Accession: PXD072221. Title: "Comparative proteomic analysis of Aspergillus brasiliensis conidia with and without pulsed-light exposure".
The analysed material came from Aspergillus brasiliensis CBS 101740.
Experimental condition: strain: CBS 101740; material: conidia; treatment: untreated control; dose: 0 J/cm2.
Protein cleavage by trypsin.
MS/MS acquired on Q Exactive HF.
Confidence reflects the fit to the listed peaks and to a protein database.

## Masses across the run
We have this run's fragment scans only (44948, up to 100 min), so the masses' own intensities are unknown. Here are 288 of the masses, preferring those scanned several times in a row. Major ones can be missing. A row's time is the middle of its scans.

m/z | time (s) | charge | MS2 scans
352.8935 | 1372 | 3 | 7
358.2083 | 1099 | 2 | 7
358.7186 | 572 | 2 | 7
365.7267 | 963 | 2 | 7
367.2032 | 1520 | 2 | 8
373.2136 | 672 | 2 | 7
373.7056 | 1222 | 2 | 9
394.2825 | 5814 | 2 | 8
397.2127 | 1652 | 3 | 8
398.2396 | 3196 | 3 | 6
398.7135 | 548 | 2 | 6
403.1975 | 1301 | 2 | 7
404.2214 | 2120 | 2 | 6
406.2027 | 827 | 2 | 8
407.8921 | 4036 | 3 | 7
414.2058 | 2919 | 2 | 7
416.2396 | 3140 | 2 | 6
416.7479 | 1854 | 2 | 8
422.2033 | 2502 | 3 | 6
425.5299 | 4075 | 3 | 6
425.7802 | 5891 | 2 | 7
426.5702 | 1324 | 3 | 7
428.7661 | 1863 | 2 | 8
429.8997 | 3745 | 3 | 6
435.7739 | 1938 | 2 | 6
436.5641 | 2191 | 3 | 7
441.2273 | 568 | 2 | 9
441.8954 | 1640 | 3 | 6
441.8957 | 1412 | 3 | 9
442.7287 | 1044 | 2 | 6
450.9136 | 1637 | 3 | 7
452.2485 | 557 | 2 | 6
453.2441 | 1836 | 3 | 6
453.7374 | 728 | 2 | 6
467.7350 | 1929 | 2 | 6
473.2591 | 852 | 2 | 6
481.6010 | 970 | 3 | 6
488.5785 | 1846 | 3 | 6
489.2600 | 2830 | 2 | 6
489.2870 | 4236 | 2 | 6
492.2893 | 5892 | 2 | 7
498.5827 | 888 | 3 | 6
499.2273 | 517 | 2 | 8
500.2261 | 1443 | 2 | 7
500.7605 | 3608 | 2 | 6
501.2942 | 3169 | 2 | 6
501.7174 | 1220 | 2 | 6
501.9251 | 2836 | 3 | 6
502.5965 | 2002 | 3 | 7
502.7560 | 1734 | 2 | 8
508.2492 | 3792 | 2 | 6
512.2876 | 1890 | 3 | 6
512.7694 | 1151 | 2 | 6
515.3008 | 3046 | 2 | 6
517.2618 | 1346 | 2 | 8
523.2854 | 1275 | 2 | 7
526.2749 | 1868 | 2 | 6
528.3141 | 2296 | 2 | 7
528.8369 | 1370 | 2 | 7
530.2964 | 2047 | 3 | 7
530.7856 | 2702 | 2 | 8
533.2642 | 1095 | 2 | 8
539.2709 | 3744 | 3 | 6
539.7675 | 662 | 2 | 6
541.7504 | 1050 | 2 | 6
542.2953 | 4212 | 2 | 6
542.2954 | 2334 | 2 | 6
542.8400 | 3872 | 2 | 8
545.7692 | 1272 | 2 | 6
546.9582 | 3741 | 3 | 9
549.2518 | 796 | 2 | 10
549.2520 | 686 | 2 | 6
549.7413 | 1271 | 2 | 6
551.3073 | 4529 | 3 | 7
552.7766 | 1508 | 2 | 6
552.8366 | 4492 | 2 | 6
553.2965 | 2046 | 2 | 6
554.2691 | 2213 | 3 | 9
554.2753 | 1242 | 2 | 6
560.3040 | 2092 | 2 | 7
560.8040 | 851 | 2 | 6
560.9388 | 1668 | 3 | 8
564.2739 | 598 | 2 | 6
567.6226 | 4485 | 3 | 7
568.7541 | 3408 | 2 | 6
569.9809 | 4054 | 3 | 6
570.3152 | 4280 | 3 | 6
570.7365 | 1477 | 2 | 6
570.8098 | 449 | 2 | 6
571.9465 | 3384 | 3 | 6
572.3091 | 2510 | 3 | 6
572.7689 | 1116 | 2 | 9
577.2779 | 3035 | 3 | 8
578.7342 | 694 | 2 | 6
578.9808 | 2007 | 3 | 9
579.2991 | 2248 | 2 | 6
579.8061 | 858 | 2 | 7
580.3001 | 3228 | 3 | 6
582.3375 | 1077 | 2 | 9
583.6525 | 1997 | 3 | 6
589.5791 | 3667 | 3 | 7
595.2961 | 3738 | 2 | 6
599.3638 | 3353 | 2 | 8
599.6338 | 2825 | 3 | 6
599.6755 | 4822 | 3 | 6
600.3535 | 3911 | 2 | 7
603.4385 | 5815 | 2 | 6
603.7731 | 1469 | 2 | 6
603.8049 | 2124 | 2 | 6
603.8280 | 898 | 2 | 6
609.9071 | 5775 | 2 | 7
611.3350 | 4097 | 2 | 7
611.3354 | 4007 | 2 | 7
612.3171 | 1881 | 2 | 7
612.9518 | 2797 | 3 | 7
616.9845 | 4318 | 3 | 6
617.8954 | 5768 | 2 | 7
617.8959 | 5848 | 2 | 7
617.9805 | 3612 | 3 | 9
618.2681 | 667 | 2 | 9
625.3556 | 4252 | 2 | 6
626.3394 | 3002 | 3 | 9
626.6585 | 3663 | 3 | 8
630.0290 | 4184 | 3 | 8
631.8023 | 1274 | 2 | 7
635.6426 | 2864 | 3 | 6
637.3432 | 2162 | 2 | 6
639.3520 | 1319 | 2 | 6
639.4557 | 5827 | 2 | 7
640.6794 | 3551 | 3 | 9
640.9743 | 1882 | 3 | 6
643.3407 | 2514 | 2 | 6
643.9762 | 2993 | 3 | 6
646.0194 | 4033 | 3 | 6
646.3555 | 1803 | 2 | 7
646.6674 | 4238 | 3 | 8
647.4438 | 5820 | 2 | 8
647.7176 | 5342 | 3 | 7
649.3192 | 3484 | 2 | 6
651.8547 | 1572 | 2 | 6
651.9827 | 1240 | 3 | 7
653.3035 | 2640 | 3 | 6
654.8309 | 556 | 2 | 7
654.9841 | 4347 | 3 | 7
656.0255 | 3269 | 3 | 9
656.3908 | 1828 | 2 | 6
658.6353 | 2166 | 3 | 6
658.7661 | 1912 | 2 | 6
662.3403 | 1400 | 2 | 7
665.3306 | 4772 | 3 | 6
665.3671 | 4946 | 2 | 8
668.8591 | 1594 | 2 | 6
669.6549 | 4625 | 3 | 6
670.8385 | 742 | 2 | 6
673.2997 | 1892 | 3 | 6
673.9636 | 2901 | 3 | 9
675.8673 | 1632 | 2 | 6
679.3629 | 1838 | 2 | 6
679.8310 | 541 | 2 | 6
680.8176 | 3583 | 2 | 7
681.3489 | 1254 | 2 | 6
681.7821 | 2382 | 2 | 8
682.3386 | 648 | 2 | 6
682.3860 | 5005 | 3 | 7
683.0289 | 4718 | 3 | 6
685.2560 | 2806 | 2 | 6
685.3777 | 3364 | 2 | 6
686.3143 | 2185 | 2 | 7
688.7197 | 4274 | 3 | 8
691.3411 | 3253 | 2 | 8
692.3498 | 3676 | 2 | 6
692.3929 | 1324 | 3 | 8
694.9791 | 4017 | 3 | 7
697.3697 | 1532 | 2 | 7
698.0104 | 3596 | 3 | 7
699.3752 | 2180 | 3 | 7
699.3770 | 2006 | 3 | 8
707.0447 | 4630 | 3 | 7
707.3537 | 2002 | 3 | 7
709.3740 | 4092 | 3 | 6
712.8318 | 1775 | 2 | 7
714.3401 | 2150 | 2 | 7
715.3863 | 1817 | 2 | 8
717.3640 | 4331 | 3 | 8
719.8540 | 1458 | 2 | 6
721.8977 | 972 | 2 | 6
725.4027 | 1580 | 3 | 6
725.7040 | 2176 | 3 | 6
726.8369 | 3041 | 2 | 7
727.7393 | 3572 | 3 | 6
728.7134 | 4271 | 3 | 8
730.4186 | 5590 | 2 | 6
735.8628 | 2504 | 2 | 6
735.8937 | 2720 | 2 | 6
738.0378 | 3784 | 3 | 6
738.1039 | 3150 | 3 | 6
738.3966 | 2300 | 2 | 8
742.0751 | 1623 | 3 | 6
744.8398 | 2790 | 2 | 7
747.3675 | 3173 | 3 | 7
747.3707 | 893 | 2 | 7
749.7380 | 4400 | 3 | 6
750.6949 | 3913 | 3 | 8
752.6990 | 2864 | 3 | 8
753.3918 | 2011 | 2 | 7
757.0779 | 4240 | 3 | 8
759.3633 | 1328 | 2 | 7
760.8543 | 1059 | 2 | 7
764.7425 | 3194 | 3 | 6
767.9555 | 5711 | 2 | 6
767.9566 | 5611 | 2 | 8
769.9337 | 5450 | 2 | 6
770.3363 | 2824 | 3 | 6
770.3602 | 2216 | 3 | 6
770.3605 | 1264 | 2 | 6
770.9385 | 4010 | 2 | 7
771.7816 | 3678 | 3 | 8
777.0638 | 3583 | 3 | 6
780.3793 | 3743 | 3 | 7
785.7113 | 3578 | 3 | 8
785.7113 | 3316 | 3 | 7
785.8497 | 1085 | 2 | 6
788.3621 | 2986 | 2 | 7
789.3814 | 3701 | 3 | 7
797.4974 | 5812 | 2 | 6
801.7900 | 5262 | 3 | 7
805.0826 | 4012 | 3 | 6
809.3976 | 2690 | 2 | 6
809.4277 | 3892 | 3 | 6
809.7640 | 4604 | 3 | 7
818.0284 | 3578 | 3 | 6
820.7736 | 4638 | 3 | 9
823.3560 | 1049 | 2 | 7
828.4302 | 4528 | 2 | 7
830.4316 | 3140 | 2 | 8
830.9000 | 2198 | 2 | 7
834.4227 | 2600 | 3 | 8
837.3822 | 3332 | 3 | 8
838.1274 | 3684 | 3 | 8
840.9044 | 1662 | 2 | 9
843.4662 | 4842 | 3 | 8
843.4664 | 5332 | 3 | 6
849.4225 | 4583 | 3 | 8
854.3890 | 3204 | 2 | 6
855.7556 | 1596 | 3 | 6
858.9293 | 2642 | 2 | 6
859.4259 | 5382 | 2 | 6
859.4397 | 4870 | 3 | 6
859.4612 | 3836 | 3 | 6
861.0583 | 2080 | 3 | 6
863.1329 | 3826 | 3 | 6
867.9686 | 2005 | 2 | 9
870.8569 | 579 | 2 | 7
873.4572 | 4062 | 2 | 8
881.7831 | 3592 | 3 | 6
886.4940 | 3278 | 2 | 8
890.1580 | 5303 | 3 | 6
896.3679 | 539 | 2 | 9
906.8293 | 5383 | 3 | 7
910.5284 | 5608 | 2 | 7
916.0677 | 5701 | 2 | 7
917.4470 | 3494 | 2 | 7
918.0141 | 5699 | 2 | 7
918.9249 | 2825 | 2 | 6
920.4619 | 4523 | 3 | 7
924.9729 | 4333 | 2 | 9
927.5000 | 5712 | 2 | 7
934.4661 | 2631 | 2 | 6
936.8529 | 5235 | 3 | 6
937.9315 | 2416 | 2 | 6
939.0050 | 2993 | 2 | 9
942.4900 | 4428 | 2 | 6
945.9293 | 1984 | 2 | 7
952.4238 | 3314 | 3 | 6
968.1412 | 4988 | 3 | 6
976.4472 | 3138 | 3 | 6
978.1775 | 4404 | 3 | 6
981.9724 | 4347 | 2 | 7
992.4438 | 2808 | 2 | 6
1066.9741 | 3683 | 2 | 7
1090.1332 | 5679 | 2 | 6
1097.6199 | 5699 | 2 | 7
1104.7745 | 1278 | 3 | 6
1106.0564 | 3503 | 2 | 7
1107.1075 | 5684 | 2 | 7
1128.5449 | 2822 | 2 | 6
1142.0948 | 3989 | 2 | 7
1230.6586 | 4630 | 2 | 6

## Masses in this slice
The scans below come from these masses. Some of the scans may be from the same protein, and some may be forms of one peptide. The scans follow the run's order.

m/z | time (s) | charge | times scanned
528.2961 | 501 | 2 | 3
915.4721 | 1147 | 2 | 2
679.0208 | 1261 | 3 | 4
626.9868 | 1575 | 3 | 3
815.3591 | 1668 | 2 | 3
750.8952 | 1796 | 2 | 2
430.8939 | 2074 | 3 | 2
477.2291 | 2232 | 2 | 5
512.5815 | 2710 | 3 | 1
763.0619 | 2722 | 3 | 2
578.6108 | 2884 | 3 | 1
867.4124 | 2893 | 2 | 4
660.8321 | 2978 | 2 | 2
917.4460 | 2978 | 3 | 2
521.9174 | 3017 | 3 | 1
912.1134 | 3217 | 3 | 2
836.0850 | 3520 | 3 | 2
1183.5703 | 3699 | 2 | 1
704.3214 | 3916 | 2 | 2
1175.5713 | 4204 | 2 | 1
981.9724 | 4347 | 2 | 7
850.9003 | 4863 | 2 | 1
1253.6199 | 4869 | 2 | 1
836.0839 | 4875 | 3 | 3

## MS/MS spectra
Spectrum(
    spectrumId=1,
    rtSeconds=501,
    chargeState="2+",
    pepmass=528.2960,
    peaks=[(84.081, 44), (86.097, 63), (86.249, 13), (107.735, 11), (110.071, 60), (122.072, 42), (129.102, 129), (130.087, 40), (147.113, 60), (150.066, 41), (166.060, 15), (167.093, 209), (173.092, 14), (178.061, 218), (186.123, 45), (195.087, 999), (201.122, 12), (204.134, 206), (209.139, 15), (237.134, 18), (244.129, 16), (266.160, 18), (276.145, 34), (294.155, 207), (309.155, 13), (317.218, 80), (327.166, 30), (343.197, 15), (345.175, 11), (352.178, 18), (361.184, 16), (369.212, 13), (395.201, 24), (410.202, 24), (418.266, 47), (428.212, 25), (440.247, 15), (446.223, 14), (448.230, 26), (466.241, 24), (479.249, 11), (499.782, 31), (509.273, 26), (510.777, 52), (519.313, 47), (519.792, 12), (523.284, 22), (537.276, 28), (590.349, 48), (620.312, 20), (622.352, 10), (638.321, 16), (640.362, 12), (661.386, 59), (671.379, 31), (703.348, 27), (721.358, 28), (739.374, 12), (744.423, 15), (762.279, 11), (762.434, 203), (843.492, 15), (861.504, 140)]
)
Identified fragments: y1+ 147.113 | y2+ 204.134 | y3+ 317.218 | y4+ 418.266 | y5+ 519.313 | y6+ 590.349 | y7+ 661.386 | y8+ 762.434 | y9+ 861.504 | y10++ 499.782 | b2+ 195.087 | b3+ 294.155 | b4+ 395.201 | b5+ 466.241 | b6+ 537.276 | b7+ 638.321 | b8+ 739.374 | y1-H2O+ 129.102 | y1-NH3+ 130.087 | y2-H2O+ 186.123 | y8-H2O+ 744.423 | y9-H2O+ 843.492 | b3-H2O+ 276.145 | b5-H2O+ 448.230 | b7-H2O+ 620.312 | b8-H2O+ 721.358 | b8-H2O++ 361.184 | a2+ 167.093 | a3+ 266.160 | int. TA 173.092 | int. VT 201.122 | int. HV-CO 209.139 | int. HV 237.134 | int. TAA 244.129 | int. VTAA 343.197 | int. TAAT 345.175 | imm(K-NH3) 84.081 | imm(L/I) 86.097 | imm(H) 110.071
ID: GHVTAATTLGK (secure)

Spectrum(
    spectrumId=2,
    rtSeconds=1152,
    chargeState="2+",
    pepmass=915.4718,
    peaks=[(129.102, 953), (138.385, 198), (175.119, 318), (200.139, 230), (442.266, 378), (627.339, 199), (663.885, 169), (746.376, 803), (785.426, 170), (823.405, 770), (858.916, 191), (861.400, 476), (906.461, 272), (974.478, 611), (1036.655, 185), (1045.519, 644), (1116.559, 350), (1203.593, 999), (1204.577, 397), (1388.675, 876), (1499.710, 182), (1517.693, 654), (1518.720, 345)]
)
Identified fragments: y1+ 175.119 | y7+ 746.376 | y8+ 861.400 | y9+ 974.478 | y10+ 1045.519 | y11+ 1116.559 | y12+ 1203.593 | y14+ 1388.675 | y15+ 1517.693 | y16++ 823.405 | y17++ 858.916 | b4+ 442.266 | b6+ 627.339 | b8+ 785.426 | y15-H2O+ 1499.710 | prec-H2O++ 906.461 | int. AK 200.139
ID: LAKEGQSAAIDATAAQER (secure)

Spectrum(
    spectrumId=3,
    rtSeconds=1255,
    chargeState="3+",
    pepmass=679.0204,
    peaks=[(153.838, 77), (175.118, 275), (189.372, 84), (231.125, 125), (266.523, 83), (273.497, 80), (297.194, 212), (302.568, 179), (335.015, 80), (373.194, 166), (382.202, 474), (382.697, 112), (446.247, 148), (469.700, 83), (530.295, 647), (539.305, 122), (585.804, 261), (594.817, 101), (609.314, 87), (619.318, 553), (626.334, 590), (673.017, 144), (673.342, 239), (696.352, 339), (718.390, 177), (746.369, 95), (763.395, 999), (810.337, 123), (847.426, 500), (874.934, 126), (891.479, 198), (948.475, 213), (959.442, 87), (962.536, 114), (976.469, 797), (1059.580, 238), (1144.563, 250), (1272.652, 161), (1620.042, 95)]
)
Identified fragments: y1+ 175.118 | y4+ 539.305 | y5+ 626.334 | y6+ 763.395 | y6++ 382.202 | y7+ 891.479 | y7++ 446.247 | y8+ 962.536 | y9+ 1059.580 | y9++ 530.295 | y10++ 594.817 | b5+ 619.318 | b6+ 718.390 | b7+ 847.426 | b8+ 976.469 | b10+ 1144.563 | b11+ 1272.652 | y5-NH3+ 609.314 | y6-NH3+ 746.369 | y10-H2O++ 585.804 | b3-H2O+ 373.194 | b8-NH3+ 959.442 | b12-H2O++ 696.352 | a8+ 948.475 | prec-H2O+++ 673.017 | prec-NH3+++ 673.342 | int. PAK 297.194
ID: RFSLDVEEPAKHSNHLR (secure)

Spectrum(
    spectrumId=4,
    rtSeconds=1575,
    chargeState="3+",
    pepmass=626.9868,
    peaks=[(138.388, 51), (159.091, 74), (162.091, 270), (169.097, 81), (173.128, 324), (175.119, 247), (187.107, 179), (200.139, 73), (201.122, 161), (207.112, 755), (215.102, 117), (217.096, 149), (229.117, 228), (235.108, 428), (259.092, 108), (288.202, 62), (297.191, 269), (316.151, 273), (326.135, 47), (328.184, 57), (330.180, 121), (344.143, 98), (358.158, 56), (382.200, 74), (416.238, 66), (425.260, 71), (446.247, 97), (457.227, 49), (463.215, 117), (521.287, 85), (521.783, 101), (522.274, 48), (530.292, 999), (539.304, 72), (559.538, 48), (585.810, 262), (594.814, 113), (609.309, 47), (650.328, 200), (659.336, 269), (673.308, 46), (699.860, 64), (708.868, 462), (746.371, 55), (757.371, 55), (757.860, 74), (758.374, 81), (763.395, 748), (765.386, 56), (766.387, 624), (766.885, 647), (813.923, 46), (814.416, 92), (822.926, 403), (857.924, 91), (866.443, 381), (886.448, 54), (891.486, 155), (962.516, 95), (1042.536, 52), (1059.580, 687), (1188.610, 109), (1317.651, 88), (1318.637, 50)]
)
Relative to scan 3, this peptide measures about 156.10 Da lighter. Shared peaks include scan 3's y6+, y6++, y7+, y7++, y8+, y9+, y9++ and y10++. Moved by the same mass: that scan's b5+ to 463.215 (b4+ here).
Identified fragments: y1+ 175.119 | y2+ 288.202 | y3+ 425.260 | y4+ 539.304 | y6+ 763.395 | y6++ 382.200 | y7+ 891.486 | y7++ 446.247 | y8+ 962.516 | y9+ 1059.580 | y9++ 530.292 | y10+ 1188.610 | y10++ 594.814 | y11+ 1317.651 | y11++ 659.336 | y12++ 708.868 | y13++ 766.387 | y14++ 822.926 | y15++ 866.443 | b2+ 235.108 | b4+ 463.215 | y4-NH3+ 522.274 | y5-NH3+ 609.309 | y6-NH3+ 746.371 | y9-NH3+ 1042.536 | y9-H2O++ 521.287 | y9-NH3++ 521.783 | y10-H2O++ 585.810 | y11-H2O++ 650.328 | y12-H2O++ 699.860 | y13-H2O++ 757.371 | y13-NH3++ 757.860 | y14-H2O++ 813.923 | y14-NH3++ 814.416 | y15-NH3++ 857.924 | b2-H2O+ 217.096 | b3-H2O+ 330.180 | b6-H2O+ 673.308 | a2+ 207.112 | int. PA 169.097 | int. SL-CO 173.128 | int. DV-CO 187.107 | int. AK 200.139 | int. SL 201.122 | int. DV 215.102 | int. LD 229.117 | int. EE 259.092 | int. PAK 297.191 | int. SLD 316.151 | int. DVE-H2O 326.135 | int. LDV 328.184 | int. DVE 344.143 | int. VEE 358.158 | int. LDVE 457.227 | y13++ isotope 766.885
ID: FSLDVEEPAKHSNHLR (secure)

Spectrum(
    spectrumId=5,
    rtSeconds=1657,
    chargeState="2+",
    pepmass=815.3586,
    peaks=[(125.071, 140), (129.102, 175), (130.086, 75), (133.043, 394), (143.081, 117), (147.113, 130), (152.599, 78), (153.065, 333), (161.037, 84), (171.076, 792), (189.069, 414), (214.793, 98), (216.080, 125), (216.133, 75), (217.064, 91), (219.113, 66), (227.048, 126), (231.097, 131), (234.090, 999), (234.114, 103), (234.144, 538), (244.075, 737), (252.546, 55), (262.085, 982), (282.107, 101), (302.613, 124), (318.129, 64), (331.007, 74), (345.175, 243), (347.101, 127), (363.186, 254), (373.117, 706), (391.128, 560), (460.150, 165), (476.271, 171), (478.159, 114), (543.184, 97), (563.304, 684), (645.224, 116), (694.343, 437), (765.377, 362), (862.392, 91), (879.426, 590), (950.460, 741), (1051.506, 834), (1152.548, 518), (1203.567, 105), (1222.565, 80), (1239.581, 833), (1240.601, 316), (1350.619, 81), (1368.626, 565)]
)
Identified fragments: y1+ 147.113 | y2+ 234.144 | y3+ 363.186 | y4+ 476.271 | y5+ 563.304 | y6+ 694.343 | y7+ 765.377 | y8+ 879.426 | y9+ 950.460 | y10+ 1051.506 | y11+ 1152.548 | y12+ 1239.581 | y13+ 1368.626 | b2+ 262.085 | b3+ 391.128 | b4+ 478.159 | y1-H2O+ 129.102 | y1-NH3+ 130.086 | y2-H2O+ 216.133 | y3-H2O+ 345.175 | y8-NH3+ 862.392 | y12-NH3+ 1222.565 | y13-H2O+ 1350.619 | b2-H2O+ 244.075 | b3-H2O+ 373.117 | b4-H2O+ 460.150 | a1+ 133.043 | a2+ 234.090 | int. TE 231.097 | int. TES 318.129
ID: C[Carbamidomethyl]TESTTANAMSLESK (secure)

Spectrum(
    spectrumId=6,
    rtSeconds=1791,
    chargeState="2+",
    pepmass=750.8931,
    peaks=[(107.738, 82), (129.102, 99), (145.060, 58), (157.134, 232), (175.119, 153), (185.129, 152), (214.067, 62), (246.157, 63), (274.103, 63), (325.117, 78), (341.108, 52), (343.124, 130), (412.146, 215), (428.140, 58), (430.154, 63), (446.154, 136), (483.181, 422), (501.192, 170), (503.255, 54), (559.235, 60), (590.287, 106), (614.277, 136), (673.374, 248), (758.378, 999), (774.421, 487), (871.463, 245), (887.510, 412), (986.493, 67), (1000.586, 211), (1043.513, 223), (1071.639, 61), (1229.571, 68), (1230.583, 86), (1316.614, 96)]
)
Identified fragments: y1+ 175.119 | y7+ 673.374 | y8+ 774.421 | y9+ 887.510 | y10+ 1000.586 | y11+ 1071.639 | b4+ 343.124 | b5+ 430.154 | b6+ 501.192 | b7+ 614.277 | b4-H2O+ 325.117 | b5-H2O+ 412.146 | b6-H2O+ 483.181 | int. SG 145.060 | int. AL-CO 157.134 | int. AL 185.129
ID: [Gln->pyro-Glu]-QSSGSALLTGNAGAKR (probable)

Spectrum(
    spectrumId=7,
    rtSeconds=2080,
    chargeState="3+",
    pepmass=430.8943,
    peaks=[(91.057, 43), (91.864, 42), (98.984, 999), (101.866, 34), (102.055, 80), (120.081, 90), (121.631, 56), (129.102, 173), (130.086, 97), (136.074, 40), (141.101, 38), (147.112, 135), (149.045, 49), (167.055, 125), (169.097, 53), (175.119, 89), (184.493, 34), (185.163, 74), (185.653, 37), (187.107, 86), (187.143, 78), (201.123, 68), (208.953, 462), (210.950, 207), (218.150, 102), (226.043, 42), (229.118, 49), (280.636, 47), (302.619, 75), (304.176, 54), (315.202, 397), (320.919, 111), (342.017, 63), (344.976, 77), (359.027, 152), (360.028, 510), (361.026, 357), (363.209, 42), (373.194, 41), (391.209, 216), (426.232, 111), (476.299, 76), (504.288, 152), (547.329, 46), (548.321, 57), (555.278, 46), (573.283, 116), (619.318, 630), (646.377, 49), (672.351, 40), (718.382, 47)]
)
Compared with scan 3, the neutral mass is about 744.38 Da lighter. Recurring here: scan 3's b5+ and b6+. Shifted by that mass: scan 3's y9+ to 315.202 (y3+ here).
Identified fragments: y1+ 147.112 | y2+ 218.150 | y3+ 315.202 | y5+ 573.283 | y6+ 672.351 | b2+ 304.176 | b3+ 391.209 | b4+ 504.288 | b5+ 619.318 | b6+ 718.382 | y1-H2O+ 129.102 | y1-NH3+ 130.086 | y2-NH3+ 201.123 | y4-H2O+ 426.232 | y5-H2O+ 555.278 | b3-H2O+ 373.194 | a3+ 363.209 | a4+ 476.299 | imm(E) 102.055 | imm(F) 120.081
ID: RFSLDVEEPAK (secure)

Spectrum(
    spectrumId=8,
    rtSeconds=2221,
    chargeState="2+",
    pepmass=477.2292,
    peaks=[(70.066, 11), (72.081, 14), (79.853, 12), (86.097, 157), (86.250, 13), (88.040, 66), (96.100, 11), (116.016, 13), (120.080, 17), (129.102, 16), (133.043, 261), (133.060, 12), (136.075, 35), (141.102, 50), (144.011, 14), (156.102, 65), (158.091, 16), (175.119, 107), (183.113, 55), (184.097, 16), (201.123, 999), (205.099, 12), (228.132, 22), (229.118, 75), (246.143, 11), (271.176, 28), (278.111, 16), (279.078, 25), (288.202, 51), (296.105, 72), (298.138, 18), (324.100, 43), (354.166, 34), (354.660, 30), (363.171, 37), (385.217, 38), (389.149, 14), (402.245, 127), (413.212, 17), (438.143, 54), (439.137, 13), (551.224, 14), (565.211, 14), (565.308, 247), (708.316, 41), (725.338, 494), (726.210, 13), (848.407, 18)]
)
Identified fragments: y1+ 175.119 | y2+ 288.202 | y3+ 402.245 | y4+ 565.308 | y5+ 725.338 | y5++ 363.171 | b2+ 229.118 | b3+ 389.149 | y1-NH3+ 158.091 | y2-NH3+ 271.176 | y3-NH3+ 385.217 | y5-NH3+ 708.316 | y5-NH3++ 354.660 | a1+ 88.040 | a2+ 201.123 | int. NL 228.132 | int. YN 278.111 | int. C[Carbamidomethyl]Y-CO 296.105 | int. C[Carbamidomethyl]Y 324.100 | int. C[Carbamidomethyl]YN 438.143 | int. IC[Carbamidomethyl]YN 551.224 | imm(L/I) 86.097 | imm(C(cam)) 133.043 | imm(Y) 136.075
ID: DIC[Carbamidomethyl]YNLR (secure)

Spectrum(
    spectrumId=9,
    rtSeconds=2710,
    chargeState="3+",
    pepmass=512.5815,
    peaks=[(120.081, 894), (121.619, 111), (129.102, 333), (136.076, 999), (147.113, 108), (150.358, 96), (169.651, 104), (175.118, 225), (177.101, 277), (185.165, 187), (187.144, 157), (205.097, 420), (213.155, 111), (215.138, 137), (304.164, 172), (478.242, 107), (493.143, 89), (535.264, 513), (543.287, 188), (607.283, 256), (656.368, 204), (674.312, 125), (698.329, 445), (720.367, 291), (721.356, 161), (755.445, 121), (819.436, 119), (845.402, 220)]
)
Identified fragments: y1+ 175.118 | y4+ 535.264 | y5+ 698.329 | y6+ 845.402 | b6-NH3+ 674.312 | imm(F) 120.081 | imm(Y) 136.076
ID: KDGVYQFYSLC[Carbamidomethyl]R (probable)

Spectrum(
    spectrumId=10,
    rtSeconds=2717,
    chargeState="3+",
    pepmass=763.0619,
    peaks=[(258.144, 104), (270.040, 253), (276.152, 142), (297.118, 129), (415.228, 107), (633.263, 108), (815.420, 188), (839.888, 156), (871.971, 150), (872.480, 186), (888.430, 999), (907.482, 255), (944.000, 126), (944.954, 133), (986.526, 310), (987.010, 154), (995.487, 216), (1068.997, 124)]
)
Identified fragments: y15++ 815.420 | y16++ 871.971 | y17++ 907.482 | y19++ 986.526 | b3-H2O+ 297.118 | y16++ isotope 872.480
ID: EGQSAAIDATAAQERVQQIATK as its M+1 isotope (uncertain)

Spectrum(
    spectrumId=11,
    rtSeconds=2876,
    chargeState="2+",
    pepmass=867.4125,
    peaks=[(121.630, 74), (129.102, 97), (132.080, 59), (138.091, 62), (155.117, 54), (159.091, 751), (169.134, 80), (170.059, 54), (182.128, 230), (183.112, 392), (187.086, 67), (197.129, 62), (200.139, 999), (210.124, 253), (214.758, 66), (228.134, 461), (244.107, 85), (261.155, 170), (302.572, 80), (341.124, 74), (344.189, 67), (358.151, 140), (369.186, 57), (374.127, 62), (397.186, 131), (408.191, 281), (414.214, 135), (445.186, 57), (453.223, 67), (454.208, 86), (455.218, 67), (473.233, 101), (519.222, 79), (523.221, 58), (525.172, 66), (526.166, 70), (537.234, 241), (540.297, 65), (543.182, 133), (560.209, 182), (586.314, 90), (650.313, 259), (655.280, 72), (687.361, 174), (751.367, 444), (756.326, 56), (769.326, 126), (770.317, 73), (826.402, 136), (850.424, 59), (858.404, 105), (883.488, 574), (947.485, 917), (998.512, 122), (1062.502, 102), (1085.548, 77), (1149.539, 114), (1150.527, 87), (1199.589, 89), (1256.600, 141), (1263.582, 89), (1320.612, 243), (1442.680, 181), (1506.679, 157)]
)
Identified fragments: y2+ 261.155 | y3+ 408.191 | y4+ 537.234 | y5+ 650.313 | y6+ 751.367 | y7+ 850.424 | y8+ 947.485 | y9+ 1062.502 | y10+ 1149.539 | y11+ 1263.582 | y12+ 1320.612 | y13+ 1506.679 | b2+ 228.134 | b3+ 414.214 | y1-H2O+ 129.102 | y4-CH4SO+ 473.233 | y4-H2O+ 519.222 | y5-CH4SO+ 586.314 | y6-CH4SO+ 687.361 | y8-CH4SO+ 883.488 | y9-CH4SO+ 998.512 | y10-CH4SO+ 1085.548 | y11-CH4SO+ 1199.589 | y12-CH4SO+ 1256.600 | y13-CH4SO+ 1442.680 | b2-H2O+ 210.124 | b3-NH3+ 397.186 | b4-H2O+ 453.223 | b4-NH3+ 454.208 | b6-NH3+ 655.280 | b7-H2O+ 769.326 | b7-NH3+ 770.317 | a2+ 200.139 | prec-H2O++ 858.404 | int. PV-CO 169.134 | int. PV 197.129 | int. WG 244.107 | int. WGN 358.151 | int. GNSD 374.127 | int. PVTLE 540.297 | imm(W) 159.091
ID: QVWGNSDPVTLEM[Oxidation]NK (secure)

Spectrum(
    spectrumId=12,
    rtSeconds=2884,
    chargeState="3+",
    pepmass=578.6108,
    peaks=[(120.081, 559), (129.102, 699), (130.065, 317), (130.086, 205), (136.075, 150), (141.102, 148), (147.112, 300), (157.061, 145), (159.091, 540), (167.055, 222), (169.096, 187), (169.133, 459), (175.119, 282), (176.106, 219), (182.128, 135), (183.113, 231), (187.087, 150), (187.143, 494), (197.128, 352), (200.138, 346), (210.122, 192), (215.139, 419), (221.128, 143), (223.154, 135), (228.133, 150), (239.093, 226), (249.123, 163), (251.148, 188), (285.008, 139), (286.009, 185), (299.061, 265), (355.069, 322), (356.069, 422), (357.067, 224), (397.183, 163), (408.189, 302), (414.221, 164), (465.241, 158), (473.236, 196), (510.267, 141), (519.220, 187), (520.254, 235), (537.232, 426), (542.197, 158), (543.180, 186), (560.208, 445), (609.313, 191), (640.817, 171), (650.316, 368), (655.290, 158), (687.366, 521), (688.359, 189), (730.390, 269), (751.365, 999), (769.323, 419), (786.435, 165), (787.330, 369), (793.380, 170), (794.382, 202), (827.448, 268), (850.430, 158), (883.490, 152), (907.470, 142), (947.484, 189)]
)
The same neutral mass as scan 11, in a different charge state and at about the same time. Recurring here: that scan's b2+, y3+, y4+, y5+, y6+, y7+ and y8+.
Identified fragments: y1+ 147.112 | y3+ 408.189 | y4+ 537.232 | y5+ 650.316 | y6+ 751.365 | y7+ 850.430 | y8+ 947.484 | b2+ 228.133 | b7+ 787.330 | y1-H2O+ 129.102 | y1-NH3+ 130.086 | y4-CH4SO+ 473.236 | y4-H2O+ 519.220 | y6-CH4SO+ 687.366 | y7-CH4SO+ 786.435 | y8-CH4SO+ 883.490 | y8-H2O++ 465.241 | y14-H2O++ 794.382 | b2-H2O+ 210.122 | b3-NH3+ 397.183 | b7-H2O+ 769.323 | a2+ 200.138 | imm(W) 159.091
ID: QVWGNSDPVTLEM[Oxidation]NK (secure)

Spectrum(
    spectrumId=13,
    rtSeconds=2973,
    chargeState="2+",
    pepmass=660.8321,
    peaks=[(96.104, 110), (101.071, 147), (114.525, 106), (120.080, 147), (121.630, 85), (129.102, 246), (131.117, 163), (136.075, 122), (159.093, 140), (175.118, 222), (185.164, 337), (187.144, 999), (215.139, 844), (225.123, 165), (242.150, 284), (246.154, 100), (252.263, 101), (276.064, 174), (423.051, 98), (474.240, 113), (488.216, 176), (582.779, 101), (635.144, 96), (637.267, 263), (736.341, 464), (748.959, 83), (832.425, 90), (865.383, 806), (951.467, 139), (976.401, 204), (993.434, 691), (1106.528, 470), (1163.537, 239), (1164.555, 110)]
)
Identified fragments: y1+ 175.118 | y2+ 246.154 | y4+ 474.240 | y5+ 637.267 | y6+ 736.341 | y7+ 865.383 | y8+ 993.434 | y9+ 1106.528 | b2+ 215.139 | y8-NH3+ 976.401 | y8-H2O++ 488.216 | a2+ 187.144 | int. LQ 242.150 | imm(Q) 101.071
ID: TLLQEVM[Dioxidation]NNAR (probable)

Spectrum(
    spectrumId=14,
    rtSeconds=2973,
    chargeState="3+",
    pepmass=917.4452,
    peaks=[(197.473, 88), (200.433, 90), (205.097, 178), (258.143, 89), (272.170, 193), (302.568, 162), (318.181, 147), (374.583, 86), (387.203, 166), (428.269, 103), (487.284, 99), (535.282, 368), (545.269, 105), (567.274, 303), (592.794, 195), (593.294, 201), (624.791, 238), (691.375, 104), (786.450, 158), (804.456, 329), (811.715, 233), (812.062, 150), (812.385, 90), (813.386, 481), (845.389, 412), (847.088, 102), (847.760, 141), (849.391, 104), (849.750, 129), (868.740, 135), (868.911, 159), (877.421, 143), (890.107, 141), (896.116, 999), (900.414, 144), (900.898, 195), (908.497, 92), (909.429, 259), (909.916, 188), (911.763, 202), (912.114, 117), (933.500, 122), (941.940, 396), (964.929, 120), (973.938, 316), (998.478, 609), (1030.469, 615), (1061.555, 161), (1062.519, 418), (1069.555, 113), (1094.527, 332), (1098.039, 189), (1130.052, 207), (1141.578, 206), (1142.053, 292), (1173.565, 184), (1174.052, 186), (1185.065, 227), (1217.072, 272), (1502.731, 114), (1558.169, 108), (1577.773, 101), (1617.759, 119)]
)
Identified fragments: y2+ 272.170 | y3+ 428.269 | y9++ 567.274 | y10++ 624.791 | y15++ 845.389 | y16++ 909.429 | y17++ 973.938 | y18++ 1030.469 | y19++ 1094.527 | y20++ 1130.052 | y21++ 1173.565 | y22++ 1217.072 | y22+++ 811.715 | b2+ 205.097 | b3+ 318.181 | b7+ 691.375 | b8+ 804.456 | b9+ 933.500 | b10+ 1061.555 | b15+ 1502.731 | b16+ 1617.759 | y9-CH4SO+ 1069.555 | y9-CH4SO++ 535.282 | y10-CH4SO++ 592.794 | y15-CH4SO++ 813.386 | y16-H2O++ 900.414 | y16-NH3++ 900.898 | y17-CH4SO++ 941.940 | y17-H2O++ 964.929 | y18-CH4SO++ 998.478 | y19-CH4SO++ 1062.519 | y20-CH4SO++ 1098.039 | y22-CH4SO++ 1185.065 | b4-H2O+ 387.203 | b6-H2O+ 545.269 | b8-H2O+ 786.450 | b11-NH3+ 1141.578 | prec-NH3+++ 911.763 | int. GLS 258.143 | y10-CH4SO++ isotope 593.294
ID: FGLSSAKLEQPSAADDSVGM[Oxidation]WERPR (secure)

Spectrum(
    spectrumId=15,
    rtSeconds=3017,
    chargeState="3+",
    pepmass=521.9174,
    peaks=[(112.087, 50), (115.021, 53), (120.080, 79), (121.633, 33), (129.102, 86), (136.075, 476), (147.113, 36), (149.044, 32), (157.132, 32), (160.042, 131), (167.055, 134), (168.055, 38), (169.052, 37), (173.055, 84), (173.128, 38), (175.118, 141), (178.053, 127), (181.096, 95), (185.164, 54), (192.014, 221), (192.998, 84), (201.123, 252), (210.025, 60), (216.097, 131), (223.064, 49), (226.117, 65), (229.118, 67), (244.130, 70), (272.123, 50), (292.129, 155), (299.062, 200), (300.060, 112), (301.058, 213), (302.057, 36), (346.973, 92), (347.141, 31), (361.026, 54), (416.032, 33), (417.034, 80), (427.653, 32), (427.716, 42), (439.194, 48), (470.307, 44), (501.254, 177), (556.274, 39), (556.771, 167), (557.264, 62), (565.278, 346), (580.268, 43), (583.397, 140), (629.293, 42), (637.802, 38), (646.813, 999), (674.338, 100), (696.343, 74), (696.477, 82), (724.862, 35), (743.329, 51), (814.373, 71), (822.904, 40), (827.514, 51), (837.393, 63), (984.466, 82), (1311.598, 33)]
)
Identified fragments: y1+ 175.118 | y6++ 427.716 | y7++ 501.254 | y8++ 565.278 | y9++ 646.813 | y10++ 696.343 | y11++ 724.862 | b2+ 173.055 | b3+ 272.123 | y5-NH3+ 674.338 | y6-NH3+ 837.393 | y7-NH3+ 984.466 | y8-H2O++ 556.274 | y8-NH3++ 556.771 | y9-H2O++ 637.802 | a3+ 244.130 | int. SL-CO 173.128 | int. SL 201.123 | int. YQ 292.129 | int. YQF 439.194 | imm(R-NH3) 112.087 | imm(F) 120.080 | imm(Y) 136.075
ID: DGVYQFYSLC[Carbamidomethyl]RR (secure)

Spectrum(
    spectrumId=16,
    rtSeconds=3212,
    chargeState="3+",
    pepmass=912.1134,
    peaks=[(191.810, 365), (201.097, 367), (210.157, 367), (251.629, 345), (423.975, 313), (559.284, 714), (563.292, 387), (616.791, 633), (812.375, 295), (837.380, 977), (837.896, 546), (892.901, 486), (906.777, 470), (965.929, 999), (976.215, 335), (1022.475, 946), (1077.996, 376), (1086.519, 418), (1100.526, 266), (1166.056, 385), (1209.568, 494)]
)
Relative to scan 14, the neutral mass is about 16.00 Da lighter. Shifted by that mass, divided by the ion's charge: that scan's y9++ to 559.284, y10++ to 616.791, y15++ to 837.380, y17++ to 965.929, y18++ to 1022.475.
Identified fragments: y9++ 559.284 | y10++ 616.791 | y15++ 837.380 | y17++ 965.929 | y18++ 1022.475 | y19++ 1086.519 | y9-NH3+ 1100.526 | y16-NH3++ 892.901 | y19-NH3++ 1077.996
ID: FGLSSAKLEQPSAADDSVGMWERPR (probable)

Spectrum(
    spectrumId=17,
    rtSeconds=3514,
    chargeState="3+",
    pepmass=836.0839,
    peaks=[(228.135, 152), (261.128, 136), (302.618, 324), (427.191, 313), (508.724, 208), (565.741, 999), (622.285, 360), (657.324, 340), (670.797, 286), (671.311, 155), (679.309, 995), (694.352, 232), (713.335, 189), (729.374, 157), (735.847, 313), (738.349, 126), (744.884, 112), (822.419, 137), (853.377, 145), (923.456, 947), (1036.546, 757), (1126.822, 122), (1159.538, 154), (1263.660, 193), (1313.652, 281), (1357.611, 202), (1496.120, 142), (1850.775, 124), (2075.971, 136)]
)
Identified fragments: y6+ 694.352 | y7+ 822.419 | y8+ 923.456 | y9+ 1036.546 | y11+ 1263.660 | b6+ 738.349 | b7+ 853.377 | b7++ 427.191 | b8++ 508.724 | b9++ 565.741 | b10++ 622.285 | b11+ 1357.611 | b11++ 679.309 | b12++ 735.847 | b11-NH3++ 670.797 | int. NL 228.135
ID: RESLHDDYNLNIITQTTSMVR (secure)

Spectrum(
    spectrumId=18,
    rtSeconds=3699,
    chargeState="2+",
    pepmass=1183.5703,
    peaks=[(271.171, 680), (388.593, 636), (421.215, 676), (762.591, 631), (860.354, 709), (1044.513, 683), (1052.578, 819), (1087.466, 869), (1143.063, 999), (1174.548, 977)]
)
Identified fragments: y3+ 421.215 | b7+ 860.354 | b9+ 1087.466 | prec-H2O++ 1174.548
ID: ESLHDDYNLNIITQTTSM[Oxidation]VR (uncertain)

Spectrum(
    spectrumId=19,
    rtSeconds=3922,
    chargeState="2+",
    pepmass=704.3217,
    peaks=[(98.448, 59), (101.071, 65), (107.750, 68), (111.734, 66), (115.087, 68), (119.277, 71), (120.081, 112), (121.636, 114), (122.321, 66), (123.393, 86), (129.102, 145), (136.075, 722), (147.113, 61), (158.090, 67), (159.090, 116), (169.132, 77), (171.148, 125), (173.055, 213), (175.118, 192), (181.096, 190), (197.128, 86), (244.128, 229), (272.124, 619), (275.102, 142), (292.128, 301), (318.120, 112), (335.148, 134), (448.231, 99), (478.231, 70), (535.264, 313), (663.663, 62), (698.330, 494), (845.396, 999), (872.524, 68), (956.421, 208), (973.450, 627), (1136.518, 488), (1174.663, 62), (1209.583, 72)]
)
Against scan 9, this peptide measures about 128.09 Da lighter. Shared peaks include that scan's y1+, y4+, y5+ and y6+.
Identified fragments: y1+ 175.118 | y2+ 335.148 | y3+ 448.231 | y4+ 535.264 | y5+ 698.330 | y6+ 845.396 | y7+ 973.450 | y8+ 1136.518 | b2+ 173.055 | b3+ 272.124 | y1-NH3+ 158.090 | y2-NH3+ 318.120 | y7-NH3+ 956.421 | y7-H2O++ 478.231 | a3+ 244.128 | int. YQ 292.128 | imm(Q) 101.071 | imm(F) 120.081 | imm(Y) 136.075
ID: DGVYQFYSLC[Carbamidomethyl]R (secure)

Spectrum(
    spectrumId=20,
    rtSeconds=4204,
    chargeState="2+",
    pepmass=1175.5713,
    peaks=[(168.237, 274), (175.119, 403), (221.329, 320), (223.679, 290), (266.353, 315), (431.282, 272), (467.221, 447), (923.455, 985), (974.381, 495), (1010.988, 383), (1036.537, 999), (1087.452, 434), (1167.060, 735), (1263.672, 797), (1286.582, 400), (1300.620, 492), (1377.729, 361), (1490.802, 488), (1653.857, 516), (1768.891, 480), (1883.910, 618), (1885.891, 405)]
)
Against scan 17, this peptide measures about 156.10 Da lighter. The peaks in common include that scan's y8+, y9+ and y11+.
Identified fragments: y1+ 175.119 | y8+ 923.455 | y9+ 1036.537 | y11+ 1263.672 | y13+ 1490.802 | y14+ 1653.857 | y15+ 1768.891 | y16+ 1883.910 | y17++ 1010.988 | b4+ 467.221 | b8+ 974.381 | b9+ 1087.452 | prec-NH3++ 1167.060
ID: ESLHDDYNLNIITQTTSMVR (secure)

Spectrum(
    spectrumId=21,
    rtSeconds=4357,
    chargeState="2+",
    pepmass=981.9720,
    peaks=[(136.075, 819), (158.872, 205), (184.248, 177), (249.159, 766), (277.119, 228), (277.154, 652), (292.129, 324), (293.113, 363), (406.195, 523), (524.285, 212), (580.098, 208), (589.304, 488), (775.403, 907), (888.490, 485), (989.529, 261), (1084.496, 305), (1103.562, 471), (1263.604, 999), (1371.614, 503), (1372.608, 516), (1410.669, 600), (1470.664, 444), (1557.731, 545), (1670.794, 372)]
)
Identified fragments: y5+ 589.304 | y7+ 775.403 | y8+ 888.490 | y9+ 989.529 | y10+ 1103.562 | y11+ 1263.604 | y12+ 1410.669 | y13+ 1557.731 | b2+ 277.154 | b3+ 406.195 | a2+ 249.159 | int. EF 277.119 | int. YE 293.113 | imm(Y) 136.075
ID: LYEFFC[Carbamidomethyl]NTLSVSQQAR (secure)

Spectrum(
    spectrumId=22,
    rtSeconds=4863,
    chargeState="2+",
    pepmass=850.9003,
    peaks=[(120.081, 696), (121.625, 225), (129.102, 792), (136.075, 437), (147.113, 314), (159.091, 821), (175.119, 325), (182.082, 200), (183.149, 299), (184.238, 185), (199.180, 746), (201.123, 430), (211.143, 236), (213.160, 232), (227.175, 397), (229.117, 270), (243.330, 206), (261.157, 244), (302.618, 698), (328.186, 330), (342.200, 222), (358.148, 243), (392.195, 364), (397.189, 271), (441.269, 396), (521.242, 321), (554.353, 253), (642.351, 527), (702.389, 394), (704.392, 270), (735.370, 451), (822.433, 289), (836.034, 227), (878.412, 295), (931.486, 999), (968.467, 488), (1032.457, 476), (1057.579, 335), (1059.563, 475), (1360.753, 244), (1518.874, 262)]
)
Identified fragments: y1+ 147.113 | y2+ 261.157 | y3+ 392.195 | y4+ 521.242 | y6+ 735.370 | y8+ 931.486 | b3+ 397.189 | y1-H2O+ 129.102 | imm(W) 159.091
ID: [Gln->pyro-Glu]-QVWGNSDPVTLEMNK (secure)

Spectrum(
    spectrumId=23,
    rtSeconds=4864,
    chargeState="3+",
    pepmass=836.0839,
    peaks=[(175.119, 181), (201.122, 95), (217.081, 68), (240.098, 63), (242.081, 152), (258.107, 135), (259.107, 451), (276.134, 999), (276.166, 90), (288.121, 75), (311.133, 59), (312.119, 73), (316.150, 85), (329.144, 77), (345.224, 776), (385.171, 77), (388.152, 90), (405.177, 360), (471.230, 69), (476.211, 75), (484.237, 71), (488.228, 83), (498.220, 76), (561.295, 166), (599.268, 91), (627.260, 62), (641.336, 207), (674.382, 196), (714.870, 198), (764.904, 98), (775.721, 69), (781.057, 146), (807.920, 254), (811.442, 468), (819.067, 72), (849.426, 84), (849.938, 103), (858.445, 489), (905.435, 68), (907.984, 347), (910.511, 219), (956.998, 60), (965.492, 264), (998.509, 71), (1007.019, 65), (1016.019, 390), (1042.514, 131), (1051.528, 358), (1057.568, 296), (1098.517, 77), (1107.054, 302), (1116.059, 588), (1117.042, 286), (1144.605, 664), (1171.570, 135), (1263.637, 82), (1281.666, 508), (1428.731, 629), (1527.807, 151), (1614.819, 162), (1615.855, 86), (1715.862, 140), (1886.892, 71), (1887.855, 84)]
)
Identified fragments: y1+ 175.119 | y3+ 345.224 | y5+ 561.295 | y6+ 674.382 | y7+ 811.442 | y8+ 910.511 | y9+ 1057.568 | y10+ 1144.605 | y11+ 1281.666 | y11++ 641.336 | y12+ 1428.731 | y12++ 714.870 | y13+ 1527.807 | y14+ 1614.819 | y14++ 807.920 | y15+ 1715.862 | y15++ 858.445 | y16++ 907.984 | y17++ 965.492 | y18++ 1016.019 | y19++ 1051.528 | y20++ 1116.059 | b2+ 276.134 | b3+ 405.177 | b4+ 476.211 | y11-H2O+ 1263.637 | y15-H2O++ 849.426 | y15-NH3++ 849.938 | y18-H2O++ 1007.019 | y19-H2O++ 1042.514 | y20-H2O++ 1107.054 | y21-NH3++ 1171.570 | b2-NH3+ 259.107 | b3-NH3+ 388.152 | int. VT 201.122 | int. TD 217.081 | int. QE-H2O 240.098 | int. QE 258.107 | int. QEA-H2O 311.133 | int. TDV 316.150 | int. QEA 329.144
ID: FQEATDVTSVFHSFVHLTDGLR (secure)

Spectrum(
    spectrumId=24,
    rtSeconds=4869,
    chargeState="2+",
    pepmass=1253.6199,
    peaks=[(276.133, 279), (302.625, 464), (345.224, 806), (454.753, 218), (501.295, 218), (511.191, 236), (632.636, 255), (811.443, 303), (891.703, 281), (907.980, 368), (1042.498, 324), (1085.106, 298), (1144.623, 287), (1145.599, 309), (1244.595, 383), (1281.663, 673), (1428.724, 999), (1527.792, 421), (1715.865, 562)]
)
Same neutral mass as scan 23, at another charge and at about the same time. Shared peaks include scan 23's y3+, y7+, y10+, y11+, y12+, y13+, y15+ and y16++.
Identified fragments: y3+ 345.224 | y7+ 811.443 | y10+ 1144.623 | y11+ 1281.663 | y12+ 1428.724 | y13+ 1527.792 | y15+ 1715.865 | y16++ 907.980 | b2+ 276.133 | prec-H2O++ 1244.595
ID: FQEATDVTSVFHSFVHLTDGLR (probable)

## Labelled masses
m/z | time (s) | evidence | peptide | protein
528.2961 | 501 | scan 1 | GHVTAATTLGK | Nephrocystin 3-like N-terminal domain-containing protein (A0A1L9U5M6)
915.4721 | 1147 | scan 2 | LAKEGQSAAIDATAAQER | Nephrocystin 3-like N-terminal domain-containing protein (A0A1L9U5M6)
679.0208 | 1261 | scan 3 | RFSLDVEEPAKHSNHLR | Nephrocystin 3-like N-terminal domain-containing protein (A0A1L9U5M6)
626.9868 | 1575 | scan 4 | FSLDVEEPAKHSNHLR | Nephrocystin 3-like N-terminal domain-containing protein (A0A1L9U5M6)
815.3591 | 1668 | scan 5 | C[Carbamidomethyl]TESTTANAMSLESK | Nephrocystin 3-like N-terminal domain-containing protein (A0A1L9U5M6)
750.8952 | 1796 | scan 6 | [Gln->pyro-Glu]-QSSGSALLTGNAGAKR | Nephrocystin 3-like N-terminal domain-containing protein (A0A1L9U5M6)
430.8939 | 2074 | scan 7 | RFSLDVEEPAK | Nephrocystin 3-like N-terminal domain-containing protein (A0A1L9U5M6)
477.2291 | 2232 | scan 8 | DIC[Carbamidomethyl]YNLR | Nephrocystin 3-like N-terminal domain-containing protein (A0A1L9U5M6)
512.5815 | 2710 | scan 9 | KDGVYQFYSLC[Carbamidomethyl]R | Nephrocystin 3-like N-terminal domain-containing protein (A0A1L9U5M6)
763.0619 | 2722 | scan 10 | EGQSAAIDATAAQERVQQIATK as its M+1 isotope (uncertain) | Nephrocystin 3-like N-terminal domain-containing protein (A0A1L9U5M6), if the peptide is right
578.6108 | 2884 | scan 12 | QVWGNSDPVTLEM[Oxidation]NK | Nephrocystin 3-like N-terminal domain-containing protein (A0A1L9U5M6)
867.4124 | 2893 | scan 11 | QVWGNSDPVTLEM[Oxidation]NK | Nephrocystin 3-like N-terminal domain-containing protein (A0A1L9U5M6)
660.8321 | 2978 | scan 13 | TLLQEVM[Dioxidation]NNAR | Nephrocystin 3-like N-terminal domain-containing protein (A0A1L9U5M6)
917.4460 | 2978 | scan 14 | FGLSSAKLEQPSAADDSVGM[Oxidation]WERPR | Nephrocystin 3-like N-terminal domain-containing protein (A0A1L9U5M6)
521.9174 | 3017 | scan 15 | DGVYQFYSLC[Carbamidomethyl]RR | Nephrocystin 3-like N-terminal domain-containing protein (A0A1L9U5M6)
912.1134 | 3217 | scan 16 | FGLSSAKLEQPSAADDSVGMWERPR | Nephrocystin 3-like N-terminal domain-containing protein (A0A1L9U5M6)
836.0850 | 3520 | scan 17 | RESLHDDYNLNIITQTTSMVR | Nephrocystin 3-like N-terminal domain-containing protein (A0A1L9U5M6)
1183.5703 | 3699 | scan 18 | ESLHDDYNLNIITQTTSM[Oxidation]VR (uncertain) | Nephrocystin 3-like N-terminal domain-containing protein (A0A1L9U5M6), if the peptide is right
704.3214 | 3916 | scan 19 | DGVYQFYSLC[Carbamidomethyl]R | Nephrocystin 3-like N-terminal domain-containing protein (A0A1L9U5M6)
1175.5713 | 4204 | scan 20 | ESLHDDYNLNIITQTTSMVR | Nephrocystin 3-like N-terminal domain-containing protein (A0A1L9U5M6)
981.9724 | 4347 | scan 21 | LYEFFC[Carbamidomethyl]NTLSVSQQAR | Nephrocystin 3-like N-terminal domain-containing protein (A0A1L9U5M6)
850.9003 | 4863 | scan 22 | [Gln->pyro-Glu]-QVWGNSDPVTLEMNK | Nephrocystin 3-like N-terminal domain-containing protein (A0A1L9U5M6)
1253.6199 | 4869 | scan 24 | FQEATDVTSVFHSFVHLTDGLR | Nephrocystin 3-like N-terminal domain-containing protein (A0A1L9U5M6)
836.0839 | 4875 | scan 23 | FQEATDVTSVFHSFVHLTDGLR | Nephrocystin 3-like N-terminal domain-containing protein (A0A1L9U5M6)

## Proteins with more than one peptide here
- Scans 1, 2, 3, 4, 5, 6, 7, 8, 9, 11, 12, 13, 14, 15, 16, 17, 19, 20, 21, 22, 23 and 24: 18 peptides of Nephrocystin 3-like N-terminal domain-containing protein (ASPBRDRAFT_162737, A0A1L9U5M6). These scans cover residues 1633-1648, 1650-1682, 1690-1711, 1734-1759, 1826-1858, 1913-1930 and 1938-1995 of its 2001 residues. Scans 10 and 18 may belong here too.